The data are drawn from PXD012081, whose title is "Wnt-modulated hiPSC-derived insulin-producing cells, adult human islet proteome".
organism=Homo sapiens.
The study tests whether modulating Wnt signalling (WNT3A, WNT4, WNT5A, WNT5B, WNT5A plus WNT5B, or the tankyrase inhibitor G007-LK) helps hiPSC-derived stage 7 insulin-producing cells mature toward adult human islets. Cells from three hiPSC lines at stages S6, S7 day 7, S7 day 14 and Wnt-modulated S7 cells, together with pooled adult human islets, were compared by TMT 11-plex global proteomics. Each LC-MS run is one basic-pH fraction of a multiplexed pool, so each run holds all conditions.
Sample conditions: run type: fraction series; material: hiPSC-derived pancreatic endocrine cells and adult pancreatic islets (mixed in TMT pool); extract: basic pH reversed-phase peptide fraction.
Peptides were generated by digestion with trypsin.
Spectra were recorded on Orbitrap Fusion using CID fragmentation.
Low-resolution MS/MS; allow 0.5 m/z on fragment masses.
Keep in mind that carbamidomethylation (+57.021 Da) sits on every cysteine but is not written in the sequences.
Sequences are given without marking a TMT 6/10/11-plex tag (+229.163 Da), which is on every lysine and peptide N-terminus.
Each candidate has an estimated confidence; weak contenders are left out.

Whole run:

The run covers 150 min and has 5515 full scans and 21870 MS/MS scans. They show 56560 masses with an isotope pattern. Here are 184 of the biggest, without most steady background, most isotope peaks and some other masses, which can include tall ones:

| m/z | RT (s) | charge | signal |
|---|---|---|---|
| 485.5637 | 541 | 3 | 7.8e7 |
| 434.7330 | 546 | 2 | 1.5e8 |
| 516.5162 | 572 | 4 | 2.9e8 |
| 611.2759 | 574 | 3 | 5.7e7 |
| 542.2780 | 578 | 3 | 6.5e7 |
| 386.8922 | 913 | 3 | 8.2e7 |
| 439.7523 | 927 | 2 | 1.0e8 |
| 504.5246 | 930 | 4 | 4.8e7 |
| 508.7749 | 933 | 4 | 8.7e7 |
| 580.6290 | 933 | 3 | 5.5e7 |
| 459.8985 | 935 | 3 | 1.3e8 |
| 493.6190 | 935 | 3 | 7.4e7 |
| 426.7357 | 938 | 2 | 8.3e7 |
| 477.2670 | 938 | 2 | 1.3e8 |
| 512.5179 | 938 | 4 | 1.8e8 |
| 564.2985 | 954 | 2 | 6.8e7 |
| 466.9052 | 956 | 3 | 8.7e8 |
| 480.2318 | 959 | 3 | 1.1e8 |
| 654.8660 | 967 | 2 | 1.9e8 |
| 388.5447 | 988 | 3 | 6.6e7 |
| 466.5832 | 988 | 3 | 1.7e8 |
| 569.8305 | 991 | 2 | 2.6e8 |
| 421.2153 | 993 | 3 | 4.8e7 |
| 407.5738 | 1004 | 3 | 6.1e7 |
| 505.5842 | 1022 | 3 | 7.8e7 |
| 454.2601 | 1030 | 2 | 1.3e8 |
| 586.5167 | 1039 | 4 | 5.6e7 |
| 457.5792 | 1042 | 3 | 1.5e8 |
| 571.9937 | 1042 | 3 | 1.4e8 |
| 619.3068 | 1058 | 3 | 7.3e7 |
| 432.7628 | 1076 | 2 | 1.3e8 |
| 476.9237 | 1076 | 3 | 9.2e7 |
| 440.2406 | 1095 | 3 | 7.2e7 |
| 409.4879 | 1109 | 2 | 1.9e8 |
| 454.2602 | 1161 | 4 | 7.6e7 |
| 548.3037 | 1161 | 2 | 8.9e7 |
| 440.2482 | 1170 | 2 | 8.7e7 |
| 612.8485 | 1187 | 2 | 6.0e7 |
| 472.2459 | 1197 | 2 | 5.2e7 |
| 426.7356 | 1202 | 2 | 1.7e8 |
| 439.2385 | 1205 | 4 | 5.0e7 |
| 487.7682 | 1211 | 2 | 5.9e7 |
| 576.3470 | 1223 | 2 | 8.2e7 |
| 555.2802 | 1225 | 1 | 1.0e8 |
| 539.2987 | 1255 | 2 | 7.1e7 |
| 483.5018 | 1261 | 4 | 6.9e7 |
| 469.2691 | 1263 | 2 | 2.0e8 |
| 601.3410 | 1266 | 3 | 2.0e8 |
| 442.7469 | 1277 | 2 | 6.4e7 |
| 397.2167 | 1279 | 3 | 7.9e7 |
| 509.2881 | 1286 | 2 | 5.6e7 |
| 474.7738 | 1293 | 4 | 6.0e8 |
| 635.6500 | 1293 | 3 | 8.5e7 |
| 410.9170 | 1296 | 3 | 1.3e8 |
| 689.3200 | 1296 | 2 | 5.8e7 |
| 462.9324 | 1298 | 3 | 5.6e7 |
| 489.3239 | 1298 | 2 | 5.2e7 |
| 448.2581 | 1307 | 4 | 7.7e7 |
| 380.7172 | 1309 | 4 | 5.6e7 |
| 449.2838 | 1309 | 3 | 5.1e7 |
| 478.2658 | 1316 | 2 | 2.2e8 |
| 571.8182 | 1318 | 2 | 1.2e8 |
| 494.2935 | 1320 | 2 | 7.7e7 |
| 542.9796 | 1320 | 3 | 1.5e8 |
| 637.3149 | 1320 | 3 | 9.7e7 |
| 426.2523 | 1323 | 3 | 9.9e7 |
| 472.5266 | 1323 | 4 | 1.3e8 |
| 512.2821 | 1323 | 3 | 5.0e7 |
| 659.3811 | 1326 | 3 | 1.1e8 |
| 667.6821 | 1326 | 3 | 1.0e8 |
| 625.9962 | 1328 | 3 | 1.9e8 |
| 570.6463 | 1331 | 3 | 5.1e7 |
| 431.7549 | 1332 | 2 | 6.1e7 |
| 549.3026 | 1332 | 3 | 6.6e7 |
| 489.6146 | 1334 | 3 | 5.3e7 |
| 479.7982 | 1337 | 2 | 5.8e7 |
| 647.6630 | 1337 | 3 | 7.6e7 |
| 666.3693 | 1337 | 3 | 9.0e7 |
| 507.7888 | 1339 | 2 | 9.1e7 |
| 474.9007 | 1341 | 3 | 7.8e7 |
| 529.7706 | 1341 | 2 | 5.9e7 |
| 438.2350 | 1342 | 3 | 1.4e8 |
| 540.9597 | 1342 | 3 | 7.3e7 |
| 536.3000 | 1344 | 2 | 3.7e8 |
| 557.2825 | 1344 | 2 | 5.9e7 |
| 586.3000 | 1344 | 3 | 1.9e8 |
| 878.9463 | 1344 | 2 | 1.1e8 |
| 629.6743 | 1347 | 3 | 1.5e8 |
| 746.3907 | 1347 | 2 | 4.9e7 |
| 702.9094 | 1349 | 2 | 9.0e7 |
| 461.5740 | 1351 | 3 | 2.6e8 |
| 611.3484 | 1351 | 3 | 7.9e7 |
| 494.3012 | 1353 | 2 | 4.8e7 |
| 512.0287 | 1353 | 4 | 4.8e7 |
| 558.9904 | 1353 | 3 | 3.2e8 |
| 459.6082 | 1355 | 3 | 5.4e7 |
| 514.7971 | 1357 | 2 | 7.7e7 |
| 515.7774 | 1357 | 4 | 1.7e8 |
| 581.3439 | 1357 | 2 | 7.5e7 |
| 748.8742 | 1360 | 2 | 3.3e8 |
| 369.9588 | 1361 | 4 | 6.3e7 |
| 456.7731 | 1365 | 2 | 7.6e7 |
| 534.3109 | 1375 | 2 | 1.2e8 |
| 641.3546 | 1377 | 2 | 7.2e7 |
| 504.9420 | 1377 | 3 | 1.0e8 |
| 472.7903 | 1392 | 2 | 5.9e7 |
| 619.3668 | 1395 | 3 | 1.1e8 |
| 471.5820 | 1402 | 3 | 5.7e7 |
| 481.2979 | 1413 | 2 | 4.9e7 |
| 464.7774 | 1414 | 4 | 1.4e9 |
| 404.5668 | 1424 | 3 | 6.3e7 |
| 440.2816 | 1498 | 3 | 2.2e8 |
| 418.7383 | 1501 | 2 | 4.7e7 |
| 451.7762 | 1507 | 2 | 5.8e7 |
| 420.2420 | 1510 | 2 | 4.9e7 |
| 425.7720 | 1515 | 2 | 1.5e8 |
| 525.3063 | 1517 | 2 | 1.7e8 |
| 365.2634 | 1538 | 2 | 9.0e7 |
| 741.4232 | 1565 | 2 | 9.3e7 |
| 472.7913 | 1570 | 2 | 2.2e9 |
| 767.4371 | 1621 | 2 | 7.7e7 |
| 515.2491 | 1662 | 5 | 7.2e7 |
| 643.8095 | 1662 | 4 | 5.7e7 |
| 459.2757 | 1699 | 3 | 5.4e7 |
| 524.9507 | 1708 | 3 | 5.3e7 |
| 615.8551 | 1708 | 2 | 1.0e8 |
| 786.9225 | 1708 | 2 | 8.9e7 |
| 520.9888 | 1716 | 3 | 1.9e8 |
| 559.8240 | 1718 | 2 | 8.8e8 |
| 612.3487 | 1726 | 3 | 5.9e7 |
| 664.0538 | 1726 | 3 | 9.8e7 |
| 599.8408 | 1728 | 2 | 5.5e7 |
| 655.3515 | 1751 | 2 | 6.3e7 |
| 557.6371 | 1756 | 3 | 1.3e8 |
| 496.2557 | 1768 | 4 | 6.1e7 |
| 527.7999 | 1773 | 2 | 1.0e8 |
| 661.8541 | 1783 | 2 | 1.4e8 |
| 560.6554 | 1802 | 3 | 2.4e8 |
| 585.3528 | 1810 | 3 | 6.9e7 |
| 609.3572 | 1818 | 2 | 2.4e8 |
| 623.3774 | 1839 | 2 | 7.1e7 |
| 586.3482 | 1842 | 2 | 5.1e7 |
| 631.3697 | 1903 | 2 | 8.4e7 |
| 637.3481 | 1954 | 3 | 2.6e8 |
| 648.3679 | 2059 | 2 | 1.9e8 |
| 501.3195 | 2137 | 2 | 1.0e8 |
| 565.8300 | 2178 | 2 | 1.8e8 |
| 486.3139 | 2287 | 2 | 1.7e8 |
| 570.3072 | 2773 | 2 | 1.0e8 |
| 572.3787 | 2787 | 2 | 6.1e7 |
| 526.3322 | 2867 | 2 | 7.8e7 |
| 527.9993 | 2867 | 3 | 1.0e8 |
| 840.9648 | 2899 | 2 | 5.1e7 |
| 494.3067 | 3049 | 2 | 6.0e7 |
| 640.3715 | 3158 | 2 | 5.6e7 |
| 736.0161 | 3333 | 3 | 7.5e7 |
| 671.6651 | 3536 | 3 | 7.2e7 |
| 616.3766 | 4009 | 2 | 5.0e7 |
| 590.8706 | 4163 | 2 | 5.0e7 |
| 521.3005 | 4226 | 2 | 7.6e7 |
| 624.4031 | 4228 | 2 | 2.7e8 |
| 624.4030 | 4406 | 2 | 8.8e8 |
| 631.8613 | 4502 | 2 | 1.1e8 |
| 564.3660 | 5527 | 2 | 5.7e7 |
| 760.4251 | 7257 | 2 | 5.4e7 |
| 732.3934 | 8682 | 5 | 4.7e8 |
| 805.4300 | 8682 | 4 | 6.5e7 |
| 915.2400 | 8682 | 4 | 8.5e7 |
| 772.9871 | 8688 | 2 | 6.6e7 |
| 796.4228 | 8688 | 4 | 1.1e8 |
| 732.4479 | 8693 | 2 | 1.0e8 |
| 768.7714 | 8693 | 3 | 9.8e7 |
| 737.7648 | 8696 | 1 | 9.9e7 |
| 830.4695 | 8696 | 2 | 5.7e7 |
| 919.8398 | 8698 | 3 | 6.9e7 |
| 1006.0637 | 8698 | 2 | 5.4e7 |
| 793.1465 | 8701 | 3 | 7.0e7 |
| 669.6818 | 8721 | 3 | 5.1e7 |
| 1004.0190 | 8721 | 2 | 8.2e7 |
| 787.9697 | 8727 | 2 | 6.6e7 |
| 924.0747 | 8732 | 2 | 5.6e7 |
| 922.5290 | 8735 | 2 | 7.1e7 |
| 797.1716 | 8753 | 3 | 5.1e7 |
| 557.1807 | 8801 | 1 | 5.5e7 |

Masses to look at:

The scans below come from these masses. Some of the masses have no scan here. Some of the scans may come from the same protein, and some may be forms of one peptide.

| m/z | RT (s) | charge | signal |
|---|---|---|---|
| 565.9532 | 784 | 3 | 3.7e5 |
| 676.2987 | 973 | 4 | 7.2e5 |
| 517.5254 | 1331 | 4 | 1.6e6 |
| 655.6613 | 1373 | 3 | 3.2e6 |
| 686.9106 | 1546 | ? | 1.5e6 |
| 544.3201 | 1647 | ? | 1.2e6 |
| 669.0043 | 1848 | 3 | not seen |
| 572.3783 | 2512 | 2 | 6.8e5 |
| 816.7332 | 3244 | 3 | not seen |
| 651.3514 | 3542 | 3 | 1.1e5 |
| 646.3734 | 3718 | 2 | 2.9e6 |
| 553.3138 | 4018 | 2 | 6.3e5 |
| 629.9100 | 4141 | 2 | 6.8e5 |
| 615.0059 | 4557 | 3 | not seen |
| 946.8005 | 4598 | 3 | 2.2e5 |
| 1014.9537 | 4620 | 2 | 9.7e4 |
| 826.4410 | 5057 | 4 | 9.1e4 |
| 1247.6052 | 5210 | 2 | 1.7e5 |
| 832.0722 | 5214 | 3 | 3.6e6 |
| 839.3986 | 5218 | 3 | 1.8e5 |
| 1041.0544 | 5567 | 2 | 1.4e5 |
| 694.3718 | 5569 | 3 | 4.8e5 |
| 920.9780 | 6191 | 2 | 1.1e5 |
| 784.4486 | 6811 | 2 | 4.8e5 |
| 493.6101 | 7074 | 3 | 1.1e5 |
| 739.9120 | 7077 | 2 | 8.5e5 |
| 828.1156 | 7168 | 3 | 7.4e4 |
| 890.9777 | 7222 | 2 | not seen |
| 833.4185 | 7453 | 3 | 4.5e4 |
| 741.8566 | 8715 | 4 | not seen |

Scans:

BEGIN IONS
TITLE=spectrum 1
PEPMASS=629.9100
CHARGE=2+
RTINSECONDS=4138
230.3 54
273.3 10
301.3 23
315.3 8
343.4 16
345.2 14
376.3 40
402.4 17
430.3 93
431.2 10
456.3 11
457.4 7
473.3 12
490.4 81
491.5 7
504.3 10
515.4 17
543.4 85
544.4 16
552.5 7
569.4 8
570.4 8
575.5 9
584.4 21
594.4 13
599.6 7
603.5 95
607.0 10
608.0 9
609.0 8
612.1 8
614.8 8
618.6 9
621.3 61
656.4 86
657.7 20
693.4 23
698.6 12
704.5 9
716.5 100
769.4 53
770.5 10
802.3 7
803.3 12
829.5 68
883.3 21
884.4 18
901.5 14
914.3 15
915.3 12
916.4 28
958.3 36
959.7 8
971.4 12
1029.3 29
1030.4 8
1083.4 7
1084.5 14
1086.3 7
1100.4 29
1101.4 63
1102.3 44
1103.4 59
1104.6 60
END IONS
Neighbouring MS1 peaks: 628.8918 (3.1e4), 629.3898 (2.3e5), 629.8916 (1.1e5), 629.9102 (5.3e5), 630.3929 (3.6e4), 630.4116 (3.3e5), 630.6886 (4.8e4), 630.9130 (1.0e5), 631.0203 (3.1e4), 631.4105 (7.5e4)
Fragment matches:
m/z 376.3: y1 +K
m/z 490.4: y2 +N
m/z 603.5: y3 +I
m/z 716.5: y4 +L
m/z 829.5: y5 +I
m/z 301.3: b1 +A
m/z 430.3: b2 +E
m/z 543.4: b3 +I
m/z 656.4: b4 +L
m/z 769.4: b5 +I
m/z 473.3: y2-NH3
m/z 698.6: y4-H2O
m/z 273.3: a1
m/z 402.4: a2
m/z 515.4: a3
m/z 621.3: prec-H2O^2
m/z 431.2: b2 iso1
m/z 491.5: y2 iso1
m/z 544.4: b3 iso1
m/z 770.5: b5 iso1
Match: AEILINK
Reliability: very high, 99%
Close rivals: nothing close

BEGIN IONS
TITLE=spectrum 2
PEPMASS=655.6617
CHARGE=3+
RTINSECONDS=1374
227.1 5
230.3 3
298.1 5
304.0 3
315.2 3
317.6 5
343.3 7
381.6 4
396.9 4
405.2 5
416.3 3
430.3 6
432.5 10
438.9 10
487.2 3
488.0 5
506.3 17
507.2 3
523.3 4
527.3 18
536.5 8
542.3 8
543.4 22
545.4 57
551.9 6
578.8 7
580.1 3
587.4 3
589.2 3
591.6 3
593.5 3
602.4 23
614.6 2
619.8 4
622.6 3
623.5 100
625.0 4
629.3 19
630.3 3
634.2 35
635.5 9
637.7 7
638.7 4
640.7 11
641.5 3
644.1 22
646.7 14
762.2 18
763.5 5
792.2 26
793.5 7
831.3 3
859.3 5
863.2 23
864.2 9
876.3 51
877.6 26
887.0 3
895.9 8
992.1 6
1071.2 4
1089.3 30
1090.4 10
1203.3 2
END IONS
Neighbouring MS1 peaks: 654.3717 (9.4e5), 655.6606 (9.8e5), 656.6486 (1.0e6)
Fragment matches:
m/z 304.0: y2 +ER
m/z 629.3: y5 +SHT
m/z 792.2: y6 +Y
m/z 863.2: y7 +A
m/z 432.5: y7^2
m/z 1089.3: y9 +PE
m/z 545.4: y9^2
m/z 602.4: y10^2 +N
m/z 506.3: b2 +IY
m/z 634.2: b3 +Q
m/z 762.2: b4 +Q
m/z 876.3: b5 +N
m/z 831.3: b12^2
m/z 895.9: b13^2 +E
m/z 859.3: b5-NH3
m/z 507.2: b2 iso1
m/z 630.3: y5 iso1
m/z 864.2: y7 iso1
m/z 1090.4: y9 iso1
Match: IYQQNPEAYSHTER
Reliability: very high, 99%
Close rivals: nothing close

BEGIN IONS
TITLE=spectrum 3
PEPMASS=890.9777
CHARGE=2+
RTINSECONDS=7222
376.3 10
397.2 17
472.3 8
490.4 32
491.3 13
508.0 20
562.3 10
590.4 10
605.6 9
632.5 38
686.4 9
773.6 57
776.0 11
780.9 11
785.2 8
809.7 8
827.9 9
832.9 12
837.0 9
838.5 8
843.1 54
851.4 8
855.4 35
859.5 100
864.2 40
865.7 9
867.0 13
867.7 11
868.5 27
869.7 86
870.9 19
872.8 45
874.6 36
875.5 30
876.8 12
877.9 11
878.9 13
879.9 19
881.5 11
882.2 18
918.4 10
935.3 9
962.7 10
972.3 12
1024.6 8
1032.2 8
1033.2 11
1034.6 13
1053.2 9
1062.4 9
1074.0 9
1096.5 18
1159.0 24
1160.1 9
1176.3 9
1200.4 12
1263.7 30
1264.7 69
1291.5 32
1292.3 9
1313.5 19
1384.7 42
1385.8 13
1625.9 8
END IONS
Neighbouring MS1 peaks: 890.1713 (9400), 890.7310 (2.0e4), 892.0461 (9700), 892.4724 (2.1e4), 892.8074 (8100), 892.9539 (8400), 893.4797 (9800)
Fragment matches: no assignments
Match: unassigned

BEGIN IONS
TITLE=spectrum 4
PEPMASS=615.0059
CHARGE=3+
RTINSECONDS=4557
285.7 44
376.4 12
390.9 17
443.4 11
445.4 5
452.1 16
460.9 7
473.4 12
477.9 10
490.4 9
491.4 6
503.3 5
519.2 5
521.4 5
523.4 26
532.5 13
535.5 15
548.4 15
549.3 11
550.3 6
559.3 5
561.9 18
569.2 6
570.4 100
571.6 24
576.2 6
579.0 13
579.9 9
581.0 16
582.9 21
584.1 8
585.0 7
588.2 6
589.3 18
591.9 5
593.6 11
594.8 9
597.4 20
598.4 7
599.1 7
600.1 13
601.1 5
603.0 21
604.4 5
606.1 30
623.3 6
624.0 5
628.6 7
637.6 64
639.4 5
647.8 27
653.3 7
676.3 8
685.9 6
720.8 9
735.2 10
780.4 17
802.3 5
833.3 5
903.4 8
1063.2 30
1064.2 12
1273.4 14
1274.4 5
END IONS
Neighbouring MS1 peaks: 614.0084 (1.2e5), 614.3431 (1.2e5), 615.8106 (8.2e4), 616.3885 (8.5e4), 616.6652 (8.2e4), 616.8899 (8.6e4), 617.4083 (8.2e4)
Fragment matches:
m/z 376.4: y1 +K
m/z 473.4: y2 +P
m/z 570.4: y3 +P
m/z 285.7: y3^2
m/z 780.4: y5 +PI
m/z 390.9: y5^2
m/z 521.4: y7^2 +TC
m/z 579.0: y8^2 +D
m/z 802.3: b6
m/z 903.4: b7 +T
m/z 452.1: b7^2
m/z 532.5: b8^2 +C
m/z 581.0: b9^2 +P
m/z 1273.4: b10 +I
m/z 637.6: b10^2
m/z 685.9: b11^2 +P
m/z 443.4: b7-H2O^2
m/z 523.4: b8-H2O^2
m/z 1274.4: b10 iso1
Match: AADSLDTCPIPPK
Reliability: very high, 99%
Close rivals: nothing close

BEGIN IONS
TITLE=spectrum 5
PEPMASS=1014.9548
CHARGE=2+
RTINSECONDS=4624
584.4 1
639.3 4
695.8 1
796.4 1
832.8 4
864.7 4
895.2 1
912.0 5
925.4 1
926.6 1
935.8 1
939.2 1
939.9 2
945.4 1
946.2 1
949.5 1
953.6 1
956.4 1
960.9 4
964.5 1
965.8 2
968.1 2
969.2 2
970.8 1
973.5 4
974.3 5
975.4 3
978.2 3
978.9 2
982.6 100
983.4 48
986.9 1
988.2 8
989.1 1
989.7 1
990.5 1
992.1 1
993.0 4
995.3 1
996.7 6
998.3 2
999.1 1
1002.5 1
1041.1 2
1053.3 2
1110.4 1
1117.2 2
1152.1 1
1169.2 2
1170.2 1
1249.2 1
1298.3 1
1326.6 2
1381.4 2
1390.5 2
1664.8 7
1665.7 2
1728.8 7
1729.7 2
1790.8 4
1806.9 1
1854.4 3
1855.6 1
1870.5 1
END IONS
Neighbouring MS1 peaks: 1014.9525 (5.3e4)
Fragment matches:
m/z 639.3: y4
m/z 912.0: y7 +GSE
m/z 1169.2: y9 +QE
m/z 864.7: y13^2
m/z 988.2: b6
m/z 1117.2: b7 +E
m/z 1854.4: b13
m/z 989.1: b6 iso1
m/z 1170.2: y9 iso1
m/z 1855.6: b13 iso1
Match: APWM[Oxidation]EQEGSEYWDR
Reliability: high, 90%
Close rivals: nothing close

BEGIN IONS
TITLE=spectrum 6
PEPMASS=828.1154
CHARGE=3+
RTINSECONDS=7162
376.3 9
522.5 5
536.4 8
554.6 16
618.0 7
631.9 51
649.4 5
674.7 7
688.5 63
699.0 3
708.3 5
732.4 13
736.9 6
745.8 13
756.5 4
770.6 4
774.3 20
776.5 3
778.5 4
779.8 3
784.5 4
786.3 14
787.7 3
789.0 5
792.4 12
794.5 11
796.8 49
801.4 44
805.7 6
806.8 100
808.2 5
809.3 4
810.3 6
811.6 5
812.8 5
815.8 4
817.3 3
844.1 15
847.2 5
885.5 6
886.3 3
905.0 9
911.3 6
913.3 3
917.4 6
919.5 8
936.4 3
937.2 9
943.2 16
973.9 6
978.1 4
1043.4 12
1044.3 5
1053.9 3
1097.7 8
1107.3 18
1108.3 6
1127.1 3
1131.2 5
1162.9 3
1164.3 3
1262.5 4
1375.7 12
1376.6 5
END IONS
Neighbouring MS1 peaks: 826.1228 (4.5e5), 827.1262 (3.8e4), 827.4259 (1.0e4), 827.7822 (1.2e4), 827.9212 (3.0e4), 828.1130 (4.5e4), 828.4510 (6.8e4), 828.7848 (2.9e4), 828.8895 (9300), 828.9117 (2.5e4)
Fragment matches:
m/z 376.3: y1 +K
m/z 536.4: y2 +C
m/z 649.4: y3 +L
m/z 796.8: y4 +M[Oxidation]
m/z 911.3: y5 +D
m/z 554.6: y7^2 +PV
m/z 631.9: b6^2
m/z 1375.7: b7 +I
m/z 688.5: b7^2
m/z 736.9: b8^2 +P
m/z 786.3: b9^2 +V
m/z 844.1: b10^2 +D
m/z 973.9: b12^2 +M[Oxidation]L
m/z 732.4: b2-H2O
m/z 885.5: a3
m/z 1376.6: b7 iso1
Match: YKYGYEIPVDM[Oxidation]LCK
Reliability: very high, 99%
Close rivals: nothing close

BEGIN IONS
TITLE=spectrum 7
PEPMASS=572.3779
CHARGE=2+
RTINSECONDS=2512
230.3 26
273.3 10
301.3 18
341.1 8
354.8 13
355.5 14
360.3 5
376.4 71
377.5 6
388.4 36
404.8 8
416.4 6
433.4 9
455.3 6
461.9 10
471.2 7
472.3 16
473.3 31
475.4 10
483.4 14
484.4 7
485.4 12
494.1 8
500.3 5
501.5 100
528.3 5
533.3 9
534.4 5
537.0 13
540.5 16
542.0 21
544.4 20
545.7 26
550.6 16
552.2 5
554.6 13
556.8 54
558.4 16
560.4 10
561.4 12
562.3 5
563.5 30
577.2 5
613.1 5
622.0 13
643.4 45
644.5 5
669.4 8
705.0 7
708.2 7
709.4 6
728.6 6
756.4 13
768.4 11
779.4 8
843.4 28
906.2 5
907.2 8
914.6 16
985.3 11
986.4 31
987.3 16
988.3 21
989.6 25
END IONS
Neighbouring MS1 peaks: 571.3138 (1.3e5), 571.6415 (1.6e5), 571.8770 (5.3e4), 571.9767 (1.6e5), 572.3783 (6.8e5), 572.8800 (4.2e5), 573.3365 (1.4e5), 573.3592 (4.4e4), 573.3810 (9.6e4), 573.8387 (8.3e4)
Fragment matches:
m/z 376.4: y1 +K
m/z 475.4: y2 +V
m/z 643.4: y4 +AP
m/z 756.4: y5 +L
m/z 843.4: y6 +S
m/z 301.3: b1 +A
m/z 388.4: b2 +S
m/z 501.5: b3 +L
m/z 669.4: b5 +AP
m/z 483.4: b3-H2O
m/z 273.3: a1
m/z 360.3: a2
m/z 473.3: a3
m/z 554.6: y3-H2O or b4-H2O
m/z 563.5: prec-H2O^2
m/z 377.5: y1 iso1
m/z 644.5: y4 iso1
Match: ASLAPVK
Reliability: high, 90%
Close rivals: nothing close

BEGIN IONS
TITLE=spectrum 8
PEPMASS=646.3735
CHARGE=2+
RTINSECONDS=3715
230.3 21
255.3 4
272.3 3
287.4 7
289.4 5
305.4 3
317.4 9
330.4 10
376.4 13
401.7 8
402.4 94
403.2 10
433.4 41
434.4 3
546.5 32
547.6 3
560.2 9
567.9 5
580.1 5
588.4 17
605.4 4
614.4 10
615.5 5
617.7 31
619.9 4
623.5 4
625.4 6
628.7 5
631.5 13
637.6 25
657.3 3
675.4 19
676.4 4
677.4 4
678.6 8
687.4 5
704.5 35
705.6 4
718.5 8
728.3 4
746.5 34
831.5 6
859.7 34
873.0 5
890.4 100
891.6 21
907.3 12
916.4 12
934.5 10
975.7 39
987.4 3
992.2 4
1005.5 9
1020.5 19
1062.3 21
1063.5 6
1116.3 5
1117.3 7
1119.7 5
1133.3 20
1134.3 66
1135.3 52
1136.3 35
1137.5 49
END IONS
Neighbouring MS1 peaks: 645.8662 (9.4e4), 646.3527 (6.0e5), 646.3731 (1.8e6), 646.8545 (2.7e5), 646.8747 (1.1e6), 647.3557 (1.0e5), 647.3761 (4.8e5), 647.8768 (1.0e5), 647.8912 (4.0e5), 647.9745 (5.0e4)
Fragment matches:
m/z 376.4: y1 +K
m/z 433.4: y2 +G
m/z 546.5: y3 +L
m/z 617.7: y4 +A
m/z 704.5: y5 +S
m/z 890.4: y6 +W
m/z 1005.5: y7 +D
m/z 287.4: b1 +G
m/z 402.4: b2 +D
m/z 588.4: b3 +W
m/z 675.4: b4 +S
m/z 746.5: b5 +A
m/z 859.7: b6 +L
m/z 916.4: b7 +G
m/z 657.3: b4-H2O
m/z 728.3: b5-H2O
m/z 560.2: a3
m/z 718.5: a5
m/z 831.5: a6
m/z 637.6: prec-H2O^2
m/z 403.2: b2 iso1
m/z 434.4: y2 iso1
m/z 547.6: y3 iso1
m/z 676.4: b4 iso1
m/z 705.6: y5 iso1
Match: GDWSALGK
Reliability: very high, 99%
Close rivals: nothing close

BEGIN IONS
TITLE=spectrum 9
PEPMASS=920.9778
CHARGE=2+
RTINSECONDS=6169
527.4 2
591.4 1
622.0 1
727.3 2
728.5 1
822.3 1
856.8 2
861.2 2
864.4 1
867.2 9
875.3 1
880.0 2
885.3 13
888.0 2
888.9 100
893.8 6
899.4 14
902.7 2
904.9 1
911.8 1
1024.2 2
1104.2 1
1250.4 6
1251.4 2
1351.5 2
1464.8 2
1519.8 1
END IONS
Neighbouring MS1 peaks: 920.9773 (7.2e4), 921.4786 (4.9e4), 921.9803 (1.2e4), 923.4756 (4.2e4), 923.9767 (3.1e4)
Fragment matches:
m/z 1024.2: y8
m/z 1250.4: y10 +PE
m/z 1351.5: y11 +T
m/z 1251.4: y10 iso1
Match: M[Oxidation]ITPEYLQSVCVR
Reliability: high, 90%
Close rivals: nothing close

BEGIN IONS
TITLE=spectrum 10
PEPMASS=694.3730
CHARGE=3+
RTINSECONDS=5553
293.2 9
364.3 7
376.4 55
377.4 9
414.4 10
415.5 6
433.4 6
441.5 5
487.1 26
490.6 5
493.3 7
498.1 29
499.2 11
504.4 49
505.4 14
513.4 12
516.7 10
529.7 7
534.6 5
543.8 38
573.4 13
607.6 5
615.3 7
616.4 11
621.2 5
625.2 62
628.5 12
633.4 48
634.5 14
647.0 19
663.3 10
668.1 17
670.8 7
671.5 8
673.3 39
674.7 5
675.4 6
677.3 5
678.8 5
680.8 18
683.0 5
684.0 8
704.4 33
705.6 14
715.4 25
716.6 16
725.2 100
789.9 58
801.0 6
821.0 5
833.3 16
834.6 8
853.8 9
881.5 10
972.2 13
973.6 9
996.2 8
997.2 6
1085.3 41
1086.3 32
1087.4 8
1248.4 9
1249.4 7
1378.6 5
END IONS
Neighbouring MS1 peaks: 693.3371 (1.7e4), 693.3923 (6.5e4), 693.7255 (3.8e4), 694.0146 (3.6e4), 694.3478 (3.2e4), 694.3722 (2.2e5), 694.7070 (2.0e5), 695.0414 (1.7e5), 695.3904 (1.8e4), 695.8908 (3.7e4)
Fragment matches:
m/z 376.4: y1 +K
m/z 504.4: y2 +Q
m/z 633.4: y3 +E
m/z 704.4: y4 +A
m/z 833.3: y5 +E
m/z 684.0: y9^2
m/z 834.6: y12^2 +VDS
m/z 414.4: b2 +AI
m/z 513.4: b3 +V
m/z 628.5: b4 +D
m/z 715.4: b5 +S
m/z 972.2: b7 +PC
m/z 487.1: b7^2
m/z 1085.3: b8 +I
m/z 1248.4: b9 +Y
m/z 625.2: b9^2
m/z 725.2: b11^2 +EA
m/z 853.8: b13^2 +EQ
m/z 615.3: y3-H2O
m/z 377.4: y1 iso1
m/z 505.4: y2 iso1
m/z 634.5: y3 iso1
m/z 1086.3: b8 iso1
m/z 1249.4: b9 iso1
Match: AIVDSPCIYEAEQK
Reliability: very high, 99%
Close rivals: nothing close

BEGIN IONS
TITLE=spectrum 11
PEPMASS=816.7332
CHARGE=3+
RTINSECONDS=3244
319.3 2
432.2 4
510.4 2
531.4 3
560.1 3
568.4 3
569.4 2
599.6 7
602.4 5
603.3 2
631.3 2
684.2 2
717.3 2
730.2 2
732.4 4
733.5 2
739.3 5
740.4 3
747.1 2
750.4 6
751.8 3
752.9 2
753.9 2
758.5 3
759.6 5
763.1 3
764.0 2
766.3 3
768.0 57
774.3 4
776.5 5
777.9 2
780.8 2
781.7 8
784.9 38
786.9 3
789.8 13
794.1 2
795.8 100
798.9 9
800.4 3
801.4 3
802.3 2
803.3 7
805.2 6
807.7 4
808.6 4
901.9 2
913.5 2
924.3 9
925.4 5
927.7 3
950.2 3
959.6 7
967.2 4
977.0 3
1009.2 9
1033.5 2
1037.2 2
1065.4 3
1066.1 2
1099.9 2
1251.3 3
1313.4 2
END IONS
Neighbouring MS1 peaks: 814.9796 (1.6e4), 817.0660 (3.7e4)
Fragment matches:
m/z 319.3: y3 +SGR
m/z 531.4: y5 +VL
m/z 602.4: y6 +A
m/z 739.3: y7 +H
m/z 631.3: b4
m/z 732.4: b5 +T
m/z 803.3: b6 +A
m/z 959.6: b16^2
m/z 1065.4: b18^2 +VL
m/z 924.3: b15^2 or y9
m/z 1009.2: y19^2 or b17^2
m/z 603.3: y6 iso1
m/z 740.4: y7 iso1
Match: DSQATAM[Oxidation]SVDCLGQHAVLSGR
Reliability: very high, 99%
Close rivals: nothing close

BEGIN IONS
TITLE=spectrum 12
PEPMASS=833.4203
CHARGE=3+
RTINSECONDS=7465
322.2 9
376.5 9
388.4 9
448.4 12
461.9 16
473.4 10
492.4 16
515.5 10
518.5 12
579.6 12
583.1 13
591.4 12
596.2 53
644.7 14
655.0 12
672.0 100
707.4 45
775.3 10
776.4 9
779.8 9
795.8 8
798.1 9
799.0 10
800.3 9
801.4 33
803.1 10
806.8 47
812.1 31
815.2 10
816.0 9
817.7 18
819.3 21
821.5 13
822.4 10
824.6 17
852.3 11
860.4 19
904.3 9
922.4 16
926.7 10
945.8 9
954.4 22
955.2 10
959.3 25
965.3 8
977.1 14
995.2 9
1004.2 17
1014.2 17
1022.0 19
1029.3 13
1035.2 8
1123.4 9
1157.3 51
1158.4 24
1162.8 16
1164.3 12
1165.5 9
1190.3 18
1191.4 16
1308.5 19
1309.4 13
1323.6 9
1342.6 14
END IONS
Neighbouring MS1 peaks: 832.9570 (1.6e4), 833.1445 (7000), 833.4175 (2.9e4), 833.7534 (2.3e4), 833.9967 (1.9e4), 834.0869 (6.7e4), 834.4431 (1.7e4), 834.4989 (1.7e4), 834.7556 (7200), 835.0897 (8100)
Fragment matches:
m/z 322.2: y2 +FR
m/z 492.4: y4 +GL
m/z 591.4: y5 +V
m/z 852.3: y7 +NM[Oxidation]
m/z 965.3: y8 +L
m/z 596.2: y10^2 +PQ
m/z 922.4: b6
m/z 1164.3: b8 +LE
m/z 1308.5: b10 +GS
m/z 655.0: b10^2
m/z 954.4: b15^2
m/z 1004.2: b16^2 +V
m/z 1162.8: b19^2 +GLF
m/z 904.3: b6-H2O
m/z 1309.4: b10 iso1
Match: MQAQAM[Dioxidation]LEGSPQLNM[Oxidation]VGLFR
Reliability: very low, 30%
Close rivals: M[Dioxidation]QAQAMLEGSPQLNM[Oxidation]VGLFR [very low, 5%]; something else [moderate, 65%]

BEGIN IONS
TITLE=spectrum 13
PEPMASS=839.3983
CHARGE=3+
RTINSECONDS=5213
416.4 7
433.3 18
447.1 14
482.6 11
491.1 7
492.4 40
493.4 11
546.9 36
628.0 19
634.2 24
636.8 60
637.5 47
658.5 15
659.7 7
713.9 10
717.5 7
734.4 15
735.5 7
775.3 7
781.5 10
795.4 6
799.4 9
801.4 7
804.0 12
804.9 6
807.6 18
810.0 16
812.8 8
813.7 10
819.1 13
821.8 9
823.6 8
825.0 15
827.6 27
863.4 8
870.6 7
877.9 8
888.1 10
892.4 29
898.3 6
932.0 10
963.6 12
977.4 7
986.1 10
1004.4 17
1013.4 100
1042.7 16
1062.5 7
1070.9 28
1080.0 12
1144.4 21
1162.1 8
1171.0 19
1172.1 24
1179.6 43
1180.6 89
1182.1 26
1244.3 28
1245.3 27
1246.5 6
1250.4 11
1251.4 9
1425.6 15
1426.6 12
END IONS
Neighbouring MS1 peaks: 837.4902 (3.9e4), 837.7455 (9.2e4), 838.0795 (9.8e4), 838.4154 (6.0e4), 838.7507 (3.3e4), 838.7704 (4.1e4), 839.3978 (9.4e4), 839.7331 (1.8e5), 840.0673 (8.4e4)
Fragment matches:
m/z 433.3: y2 +GK
m/z 734.4: y5 +STL
m/z 863.4: y6 +E
m/z 636.8: y10^2
m/z 810.0: y14^2
m/z 888.1: y16^2 +GV
m/z 1013.4: y18^2 +YS
m/z 492.4: b2 +FD
m/z 799.4: b5 +YSG
m/z 898.3: b6 +V
m/z 827.6: b14^2
m/z 986.1: b17^2 +EST
m/z 416.4: y2-NH3
m/z 717.5: y5-NH3
m/z 628.0: y10-H2O^2
m/z 870.6: a6
m/z 781.5: y13^2 or b5-H2O
m/z 1042.7: b18^2 or b8
m/z 1070.9: y19^2 or b19^2
m/z 493.4: b2 iso1
m/z 735.5: y5 iso1
Match: FDYSGVGSSDGNSEESTLGK plus a sodium ion in place of a proton (+21.982 Da), site not determined
Reliability: high, 90%
Close rivals: nothing close

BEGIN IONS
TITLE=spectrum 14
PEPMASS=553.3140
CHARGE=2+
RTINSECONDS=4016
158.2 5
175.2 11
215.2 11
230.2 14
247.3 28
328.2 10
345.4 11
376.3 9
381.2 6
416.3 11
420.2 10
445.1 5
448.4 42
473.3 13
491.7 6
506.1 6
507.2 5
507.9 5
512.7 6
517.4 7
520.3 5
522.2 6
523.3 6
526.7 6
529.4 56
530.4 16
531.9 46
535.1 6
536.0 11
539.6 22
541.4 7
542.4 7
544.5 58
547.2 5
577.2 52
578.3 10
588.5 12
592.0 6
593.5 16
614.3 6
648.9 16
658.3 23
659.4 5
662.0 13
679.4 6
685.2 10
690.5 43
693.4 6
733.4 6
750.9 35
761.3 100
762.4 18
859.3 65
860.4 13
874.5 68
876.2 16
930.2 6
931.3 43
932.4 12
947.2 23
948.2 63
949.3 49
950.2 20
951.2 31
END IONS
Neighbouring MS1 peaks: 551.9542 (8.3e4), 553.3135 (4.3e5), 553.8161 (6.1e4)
Fragment matches:
m/z 175.2: y1 +R
m/z 345.4: y3 +VA
m/z 416.3: y4 +A
m/z 529.4: y5 +L
m/z 658.3: y6 +E
m/z 448.4: b2 +AM[Oxidation]
m/z 577.2: b3 +E
m/z 690.5: b4 +L
m/z 761.3: b5 +A
m/z 931.3: b7 +VA
m/z 158.2: y1-NH3
m/z 328.2: y3-NH3
m/z 420.2: a2
m/z 733.4: a5
m/z 544.5: prec-H2O^2
m/z 530.4: y5 iso1
m/z 578.3: b3 iso1
m/z 659.4: y6 iso1
m/z 762.4: b5 iso1
m/z 932.4: b7 iso1
Match: AM[Oxidation]ELAVAR
Reliability: very high, 98%
Close rivals: nothing close

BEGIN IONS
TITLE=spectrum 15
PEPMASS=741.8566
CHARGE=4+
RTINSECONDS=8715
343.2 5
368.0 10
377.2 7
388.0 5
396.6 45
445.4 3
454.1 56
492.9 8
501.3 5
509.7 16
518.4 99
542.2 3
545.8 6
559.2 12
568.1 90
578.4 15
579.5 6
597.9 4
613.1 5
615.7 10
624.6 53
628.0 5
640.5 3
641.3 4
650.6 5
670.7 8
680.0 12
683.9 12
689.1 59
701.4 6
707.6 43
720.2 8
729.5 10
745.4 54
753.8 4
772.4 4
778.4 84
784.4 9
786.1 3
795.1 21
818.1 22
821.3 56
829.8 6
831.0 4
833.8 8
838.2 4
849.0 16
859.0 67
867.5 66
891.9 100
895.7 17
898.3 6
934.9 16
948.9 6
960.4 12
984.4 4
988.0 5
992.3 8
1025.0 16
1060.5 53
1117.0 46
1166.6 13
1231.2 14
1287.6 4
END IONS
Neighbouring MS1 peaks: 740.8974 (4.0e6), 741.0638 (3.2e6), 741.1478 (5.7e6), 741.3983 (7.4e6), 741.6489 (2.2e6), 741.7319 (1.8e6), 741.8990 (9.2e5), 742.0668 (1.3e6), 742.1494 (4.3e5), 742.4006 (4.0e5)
Fragment matches: no assignments
Match: not identified

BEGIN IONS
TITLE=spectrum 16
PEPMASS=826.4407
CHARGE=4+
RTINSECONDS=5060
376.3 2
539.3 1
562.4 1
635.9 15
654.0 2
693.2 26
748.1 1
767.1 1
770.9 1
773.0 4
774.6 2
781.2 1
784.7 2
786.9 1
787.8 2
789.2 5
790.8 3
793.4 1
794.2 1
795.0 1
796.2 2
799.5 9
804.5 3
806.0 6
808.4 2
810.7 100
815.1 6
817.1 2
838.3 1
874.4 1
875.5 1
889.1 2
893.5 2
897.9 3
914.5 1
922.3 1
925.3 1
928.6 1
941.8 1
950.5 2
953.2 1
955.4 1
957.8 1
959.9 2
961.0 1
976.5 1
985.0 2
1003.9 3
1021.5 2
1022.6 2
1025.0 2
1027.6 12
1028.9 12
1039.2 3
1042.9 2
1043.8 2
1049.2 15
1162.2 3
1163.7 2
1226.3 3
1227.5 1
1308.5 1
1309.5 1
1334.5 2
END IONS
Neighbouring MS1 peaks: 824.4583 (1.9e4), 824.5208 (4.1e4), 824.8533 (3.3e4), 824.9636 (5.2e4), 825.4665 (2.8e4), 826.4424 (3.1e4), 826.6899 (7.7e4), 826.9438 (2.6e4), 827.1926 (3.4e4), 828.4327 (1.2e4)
Fragment matches:
m/z 654.0: y7^2
m/z 635.9: y10^3 +KLQ
m/z 1039.2: y12^2 +GD
m/z 693.2: y12^3
m/z 1226.3: b8
m/z 1227.5: b8 iso1
Match: CM[Oxidation]TTVSWDGDKLQCVQKGEK
Reliability: high, 90%
Close rivals: nothing close

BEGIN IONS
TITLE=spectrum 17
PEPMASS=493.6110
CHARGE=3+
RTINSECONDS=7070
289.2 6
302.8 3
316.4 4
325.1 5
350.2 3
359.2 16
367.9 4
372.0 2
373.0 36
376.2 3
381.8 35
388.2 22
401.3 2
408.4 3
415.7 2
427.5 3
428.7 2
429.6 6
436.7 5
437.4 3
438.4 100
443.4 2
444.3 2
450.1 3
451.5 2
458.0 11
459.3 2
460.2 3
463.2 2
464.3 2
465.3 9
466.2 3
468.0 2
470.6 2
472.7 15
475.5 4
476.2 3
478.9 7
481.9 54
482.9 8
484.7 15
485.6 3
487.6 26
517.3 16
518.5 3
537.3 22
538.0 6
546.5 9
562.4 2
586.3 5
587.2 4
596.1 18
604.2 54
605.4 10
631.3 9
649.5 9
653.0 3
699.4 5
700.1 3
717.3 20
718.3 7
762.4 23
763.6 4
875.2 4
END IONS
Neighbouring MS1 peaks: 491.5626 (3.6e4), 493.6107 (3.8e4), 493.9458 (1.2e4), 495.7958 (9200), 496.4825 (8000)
Fragment matches:
m/z 289.2: y2 +NR
m/z 388.2: y3 +V
m/z 517.3: y4 +E
m/z 604.2: y5 +S
m/z 302.8: y5^2
m/z 717.3: y6 +L
m/z 359.2: y6^2
m/z 459.3: y8^2 +SL
m/z 562.4: b3 +GFQ
m/z 762.4: b5 +SL
m/z 381.8: b5^2
m/z 438.4: b6^2 +L
m/z 481.9: b7^2 +S
m/z 546.5: b8^2 +E
m/z 596.1: b9^2 +V
m/z 631.3: b4-H2O
m/z 373.0: b5-H2O^2
m/z 472.7: b7-H2O^2
m/z 537.3: b8-H2O^2
m/z 487.6: prec-H2O^3
m/z 518.5: y4 iso1
m/z 718.3: y6 iso1
m/z 763.6: b5 iso1
Match: GFQSLLSEVNR
Reliability: very high, 99%
Close rivals: nothing close

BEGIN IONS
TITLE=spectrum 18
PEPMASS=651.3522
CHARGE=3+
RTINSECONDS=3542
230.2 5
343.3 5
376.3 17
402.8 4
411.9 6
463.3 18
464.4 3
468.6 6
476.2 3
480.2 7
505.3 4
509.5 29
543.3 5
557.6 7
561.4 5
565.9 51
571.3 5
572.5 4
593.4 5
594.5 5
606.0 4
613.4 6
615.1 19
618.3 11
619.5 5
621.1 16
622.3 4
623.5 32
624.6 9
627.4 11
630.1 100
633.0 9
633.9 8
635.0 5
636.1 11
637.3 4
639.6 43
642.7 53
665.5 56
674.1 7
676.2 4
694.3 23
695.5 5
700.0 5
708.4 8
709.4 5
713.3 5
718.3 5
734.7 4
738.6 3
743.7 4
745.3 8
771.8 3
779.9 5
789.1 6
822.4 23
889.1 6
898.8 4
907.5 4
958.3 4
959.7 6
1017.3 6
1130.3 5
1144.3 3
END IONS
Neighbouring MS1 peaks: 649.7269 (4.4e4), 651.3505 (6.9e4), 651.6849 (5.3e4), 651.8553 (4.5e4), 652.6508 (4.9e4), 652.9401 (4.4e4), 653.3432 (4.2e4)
Fragment matches:
m/z 376.3: y1 +K
m/z 463.3: y2 +S
m/z 623.5: y3 +C
m/z 694.3: y4 +A
m/z 822.4: y5 +Q
m/z 618.3: y9^2
m/z 343.3: b1 +L
m/z 571.3: b3 +EV
m/z 718.3: b4 +M[Oxidation]
m/z 509.5: b7^2 +GNQ
m/z 565.9: b8^2 +L
m/z 630.1: b9^2 +Q
m/z 665.5: b10^2 +A
m/z 789.1: b12^2 +CS
m/z 621.1: b9-H2O^2
m/z 543.3: a3
m/z 464.4: y2 iso1
m/z 624.6: y3 iso1
m/z 695.5: y4 iso1
Match: LEVM[Oxidation]GNQLQACSK
Reliability: very high, 99%
Close rivals: nothing close

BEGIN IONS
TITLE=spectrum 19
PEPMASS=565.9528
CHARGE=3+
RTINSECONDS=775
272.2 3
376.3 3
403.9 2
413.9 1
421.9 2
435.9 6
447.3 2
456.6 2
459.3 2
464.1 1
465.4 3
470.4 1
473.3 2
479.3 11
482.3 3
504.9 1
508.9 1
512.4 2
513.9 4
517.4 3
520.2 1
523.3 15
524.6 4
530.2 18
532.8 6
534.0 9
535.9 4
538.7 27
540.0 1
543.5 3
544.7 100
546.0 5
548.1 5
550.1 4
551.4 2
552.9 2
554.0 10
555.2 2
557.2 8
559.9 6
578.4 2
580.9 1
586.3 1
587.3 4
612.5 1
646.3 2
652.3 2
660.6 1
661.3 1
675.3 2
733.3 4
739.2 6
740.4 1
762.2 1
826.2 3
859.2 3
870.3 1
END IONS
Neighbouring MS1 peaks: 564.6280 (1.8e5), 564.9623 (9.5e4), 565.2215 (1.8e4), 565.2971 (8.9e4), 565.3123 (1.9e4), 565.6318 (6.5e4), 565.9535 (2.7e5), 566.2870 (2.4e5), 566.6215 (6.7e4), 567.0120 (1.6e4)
Fragment matches:
m/z 376.3: y1 +K
m/z 523.3: y2 +M[Oxidation]
m/z 739.2: y4 +SE
m/z 482.3: y6^2 +HS
m/z 733.3: b4
m/z 435.9: b5^2 +H
m/z 479.3: b6^2 +S
m/z 587.3: b8^2 +SE
m/z 740.4: y4 iso1
Match: NEIM[Oxidation]HSSEM[Oxidation]K
Reliability: very high, 99%
Close rivals: nothing close

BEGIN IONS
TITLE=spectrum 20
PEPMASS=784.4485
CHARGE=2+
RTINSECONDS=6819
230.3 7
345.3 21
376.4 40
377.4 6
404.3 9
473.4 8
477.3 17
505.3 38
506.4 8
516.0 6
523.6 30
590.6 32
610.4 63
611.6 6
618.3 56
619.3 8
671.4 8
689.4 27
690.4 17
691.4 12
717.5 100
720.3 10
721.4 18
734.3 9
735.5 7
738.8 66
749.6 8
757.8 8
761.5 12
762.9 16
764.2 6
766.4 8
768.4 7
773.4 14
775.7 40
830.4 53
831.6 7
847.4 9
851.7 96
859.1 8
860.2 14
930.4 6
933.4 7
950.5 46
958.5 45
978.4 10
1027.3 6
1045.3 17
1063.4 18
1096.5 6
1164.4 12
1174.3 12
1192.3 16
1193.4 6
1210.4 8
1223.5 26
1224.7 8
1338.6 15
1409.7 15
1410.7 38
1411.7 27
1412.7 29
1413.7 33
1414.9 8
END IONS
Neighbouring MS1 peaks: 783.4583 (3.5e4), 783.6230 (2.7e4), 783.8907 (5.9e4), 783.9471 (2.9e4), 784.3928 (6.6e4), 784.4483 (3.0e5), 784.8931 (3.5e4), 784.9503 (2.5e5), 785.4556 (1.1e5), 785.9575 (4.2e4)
Fragment matches:
m/z 376.4: y1 +K
m/z 610.4: y3 +SF
m/z 851.7: y5 +LQ
m/z 950.5: y6 +V
m/z 345.3: b1 +D
m/z 505.3: b2 +C
m/z 618.3: b3 +L
m/z 717.5: b4 +V
m/z 830.4: b5 +L
m/z 958.5: b6 +Q
m/z 721.4: y4-NH3
m/z 477.3: a2
m/z 590.6: a3
m/z 689.4: a4
m/z 523.6: y2 or y7-H2O^2
m/z 775.7: prec-H2O^2
m/z 377.4: y1 iso1
m/z 506.4: b2 iso1
m/z 611.6: y3 iso1
m/z 619.3: b3 iso1
Match: DCLVLQSFK
Reliability: very high, 99%
Close rivals: nothing close

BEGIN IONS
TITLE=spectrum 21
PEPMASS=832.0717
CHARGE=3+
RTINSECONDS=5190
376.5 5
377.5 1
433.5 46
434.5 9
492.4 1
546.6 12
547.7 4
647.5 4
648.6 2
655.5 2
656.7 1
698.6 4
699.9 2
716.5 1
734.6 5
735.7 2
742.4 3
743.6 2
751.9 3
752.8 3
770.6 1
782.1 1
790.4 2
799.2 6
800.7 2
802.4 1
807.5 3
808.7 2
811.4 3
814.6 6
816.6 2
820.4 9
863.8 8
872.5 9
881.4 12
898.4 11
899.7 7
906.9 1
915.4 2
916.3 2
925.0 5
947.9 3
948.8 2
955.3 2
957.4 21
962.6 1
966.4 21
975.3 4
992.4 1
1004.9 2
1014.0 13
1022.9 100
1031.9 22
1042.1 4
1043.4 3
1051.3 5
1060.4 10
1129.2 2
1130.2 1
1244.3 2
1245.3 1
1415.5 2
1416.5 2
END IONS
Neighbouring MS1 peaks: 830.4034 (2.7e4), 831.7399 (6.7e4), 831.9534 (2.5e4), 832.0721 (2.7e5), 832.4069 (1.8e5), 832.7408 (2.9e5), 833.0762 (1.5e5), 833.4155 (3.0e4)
Relative to scan 13, this peptide measures about 21.98 Da lighter. Recurring here: scan 13's b6, y2, y5 and y6. Shifted by that mass, divided by the ion's charge: scan 13's y14^2 to 799.2.
Fragment matches:
m/z 376.5: y1 +K
m/z 433.5: y2 +G
m/z 546.6: y3 +L
m/z 647.5: y4 +T
m/z 734.6: y5 +S
m/z 863.8: y6 +E
m/z 799.2: y14^2
m/z 655.5: b3 +FDY
m/z 742.4: b4 +S
m/z 898.4: b6 +GV
m/z 751.9: b13^2
m/z 1031.9: b18^2
m/z 1060.4: b19^2 +G
m/z 807.5: b14-H2O^2
m/z 966.4: b17-H2O^2
m/z 1022.9: b18-H2O^2
m/z 434.5: y2 iso1
m/z 547.7: y3 iso1
m/z 648.6: y4 iso1
m/z 735.7: y5 iso1
Match: FDYSGVGSSDGNSEESTLGK
Reliability: very high, 99%
Close rivals: nothing close

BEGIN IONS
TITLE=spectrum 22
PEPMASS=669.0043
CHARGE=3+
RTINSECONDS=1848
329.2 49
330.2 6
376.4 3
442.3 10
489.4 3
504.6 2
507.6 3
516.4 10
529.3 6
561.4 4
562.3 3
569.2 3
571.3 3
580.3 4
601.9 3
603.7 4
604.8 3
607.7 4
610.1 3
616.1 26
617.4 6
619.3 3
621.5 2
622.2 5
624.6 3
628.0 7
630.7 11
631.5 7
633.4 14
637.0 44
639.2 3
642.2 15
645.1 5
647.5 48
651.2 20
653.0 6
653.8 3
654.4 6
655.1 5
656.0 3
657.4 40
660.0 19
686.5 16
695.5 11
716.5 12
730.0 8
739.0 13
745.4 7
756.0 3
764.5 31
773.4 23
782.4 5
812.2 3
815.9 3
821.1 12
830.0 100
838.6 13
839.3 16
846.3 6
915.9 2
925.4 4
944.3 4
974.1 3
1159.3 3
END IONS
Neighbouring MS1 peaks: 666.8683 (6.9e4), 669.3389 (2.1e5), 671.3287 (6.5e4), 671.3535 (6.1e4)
Fragment matches:
m/z 329.2: y3 +PGR
m/z 442.3: y4 +L
m/z 529.3: y5 +S
m/z 745.4: y7 +ES
m/z 489.4: b2 +MQ
m/z 617.4: b3 +Q
m/z 716.5: b4 +V
m/z 773.4: b5 +G
m/z 516.4: b8^2 +GNS
m/z 630.7: b10^2 +QT
m/z 739.0: b12^2 +ES
m/z 782.4: b13^2 +S
m/z 839.3: b14^2 +L
m/z 571.3: b9-H2O^2
m/z 730.0: b12-H2O^2
m/z 830.0: b14-H2O^2
m/z 686.5: b11-H2O^2 or y14-NH3^2
Match: MQQVGGNSQTESSLPGR
Reliability: very high, 99%
Close rivals: nothing close

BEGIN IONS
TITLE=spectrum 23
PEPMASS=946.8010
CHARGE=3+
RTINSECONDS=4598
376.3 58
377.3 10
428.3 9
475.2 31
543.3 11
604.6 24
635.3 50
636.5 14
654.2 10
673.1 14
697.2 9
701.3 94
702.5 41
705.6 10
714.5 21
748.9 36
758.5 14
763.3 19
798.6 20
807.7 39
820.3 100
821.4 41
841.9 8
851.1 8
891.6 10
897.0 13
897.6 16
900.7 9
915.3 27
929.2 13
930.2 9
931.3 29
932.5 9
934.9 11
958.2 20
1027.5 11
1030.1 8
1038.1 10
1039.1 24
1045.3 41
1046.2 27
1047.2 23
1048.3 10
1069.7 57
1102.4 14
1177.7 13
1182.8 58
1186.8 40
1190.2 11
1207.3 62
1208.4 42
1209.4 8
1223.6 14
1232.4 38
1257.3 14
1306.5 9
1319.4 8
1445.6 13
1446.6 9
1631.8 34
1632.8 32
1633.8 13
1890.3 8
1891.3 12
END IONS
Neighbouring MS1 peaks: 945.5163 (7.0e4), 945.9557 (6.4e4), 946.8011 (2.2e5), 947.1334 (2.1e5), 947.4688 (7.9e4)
Fragment matches:
m/z 376.3: y1 +K
m/z 475.2: y2 +V
m/z 635.3: y3 +C
m/z 763.3: y4 +Q
m/z 820.3: y5 +G
m/z 1207.3: y8 +CVQ
m/z 1306.5: y9 +V
m/z 697.2: y10^2 +S
m/z 897.6: y14^2
m/z 1069.7: y17^2 +PCS
m/z 428.3: b2 +VV
m/z 543.3: b3 +D
m/z 701.3: b5 +GT
m/z 798.6: b6 +P
m/z 958.2: b7 +C
m/z 1045.3: b8 +S
m/z 1257.3: b10 +PD
m/z 673.1: b11^2 +S
m/z 1445.6: b12 +T
m/z 1631.8: b14 +SV
m/z 1102.4: b19^2
m/z 1182.8: b20^2 +C
m/z 1232.4: b21^2 +V
m/z 1027.5: b8-H2O
m/z 714.5: b12-H2O^2
m/z 807.7: b14-H2O^2
m/z 377.3: y1 iso1
m/z 636.5: y3 iso1
m/z 702.5: b5 iso1
m/z 821.4: y5 iso1
m/z 1046.2: b8 iso1
m/z 1208.4: y8 iso1
m/z 1446.6: b12 iso1
m/z 1632.8: b14 iso1
Match: VVDGTPCSPDSTSVCVQGQCVK
Reliability: very high, 99%
Close rivals: nothing close

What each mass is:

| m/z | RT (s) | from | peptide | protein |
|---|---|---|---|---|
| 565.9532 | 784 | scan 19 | NEIM[Oxidation]HSSEM[Oxidation]K | CXorf38 |
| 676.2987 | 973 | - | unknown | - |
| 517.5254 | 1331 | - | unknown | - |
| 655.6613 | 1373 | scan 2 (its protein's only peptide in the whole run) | IYQQNPEAYSHTER | XYLB (rests on one peptide) |
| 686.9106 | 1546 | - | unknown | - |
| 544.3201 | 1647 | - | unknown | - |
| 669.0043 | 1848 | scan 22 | MQQVGGNSQTESSLPGR | MAPK8IP3 |
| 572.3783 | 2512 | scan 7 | ASLAPVK | ARMC9 |
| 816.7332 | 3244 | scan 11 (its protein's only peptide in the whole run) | DSQATAM[Oxidation]SVDCLGQHAVLSGR | WDR59 (rests on one peptide) |
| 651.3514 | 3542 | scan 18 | LEVM[Oxidation]GNQLQACSK | SLMAP |
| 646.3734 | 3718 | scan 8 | GDWSALGK | GJA1 |
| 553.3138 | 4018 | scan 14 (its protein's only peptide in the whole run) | AM[Oxidation]ELAVAR | CCDC40 (rests on one peptide) |
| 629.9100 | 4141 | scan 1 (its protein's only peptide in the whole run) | AEILINK | MTUS1 (rests on one peptide) |
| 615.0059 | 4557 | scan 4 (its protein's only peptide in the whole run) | AADSLDTCPIPPK | ZNF512B (rests on one peptide) |
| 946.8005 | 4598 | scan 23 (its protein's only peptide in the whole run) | VVDGTPCSPDSTSVCVQGQCVK | ADAMTS1 (rests on one peptide) |
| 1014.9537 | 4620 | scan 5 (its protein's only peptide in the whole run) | APWM[Oxidation]EQEGSEYWDR | HLA-E (rests on one peptide) |
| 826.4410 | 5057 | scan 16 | CM[Oxidation]TTVSWDGDKLQCVQKGEK | RBP1 |
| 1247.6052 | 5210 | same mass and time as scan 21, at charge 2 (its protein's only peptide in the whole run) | FDYSGVGSSDGNSEESTLGK | ABHD10 (rests on one peptide) |
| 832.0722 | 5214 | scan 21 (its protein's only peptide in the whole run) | FDYSGVGSSDGNSEESTLGK | ABHD10 (rests on one peptide) |
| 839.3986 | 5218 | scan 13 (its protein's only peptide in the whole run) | FDYSGVGSSDGNSEESTLGK plus a sodium ion in place of a proton (+21.982 Da), site not determined | ABHD10 (rests on one peptide) |
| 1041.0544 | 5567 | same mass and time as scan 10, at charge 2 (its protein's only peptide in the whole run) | AIVDSPCIYEAEQK | ADGRL2 (rests on one peptide) |
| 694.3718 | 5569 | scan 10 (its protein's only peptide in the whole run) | AIVDSPCIYEAEQK | ADGRL2 (rests on one peptide) |
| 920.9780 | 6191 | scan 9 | M[Oxidation]ITPEYLQSVCVR | ARMC9 |
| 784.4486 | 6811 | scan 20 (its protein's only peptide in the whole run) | DCLVLQSFK | PIPSL (or a close relative) (rests on one peptide) |
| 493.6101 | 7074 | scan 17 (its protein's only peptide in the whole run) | GFQSLLSEVNR | SERPINB8 (rests on one peptide) |
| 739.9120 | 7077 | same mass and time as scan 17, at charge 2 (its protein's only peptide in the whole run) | GFQSLLSEVNR | SERPINB8 (rests on one peptide) |
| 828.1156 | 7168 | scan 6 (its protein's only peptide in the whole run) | YKYGYEIPVDM[Oxidation]LCK | PSMA6 (rests on one peptide) |
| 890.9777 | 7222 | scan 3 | unknown | - |
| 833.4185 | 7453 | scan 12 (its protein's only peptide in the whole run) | MQAQAM[Dioxidation]LEGSPQLNM[Oxidation]VGLFR (only a guess) | SLC25A24, if the peptide is right (rests on one peptide) |
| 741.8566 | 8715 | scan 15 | unknown | - |

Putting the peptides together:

- Scans 7 and 9: 2 peptides of LisH domain-containing protein ARMC9 (ARMC9, Q7Z3E5). These scans cover residues 260-272 and 300-306 of its 818 residues.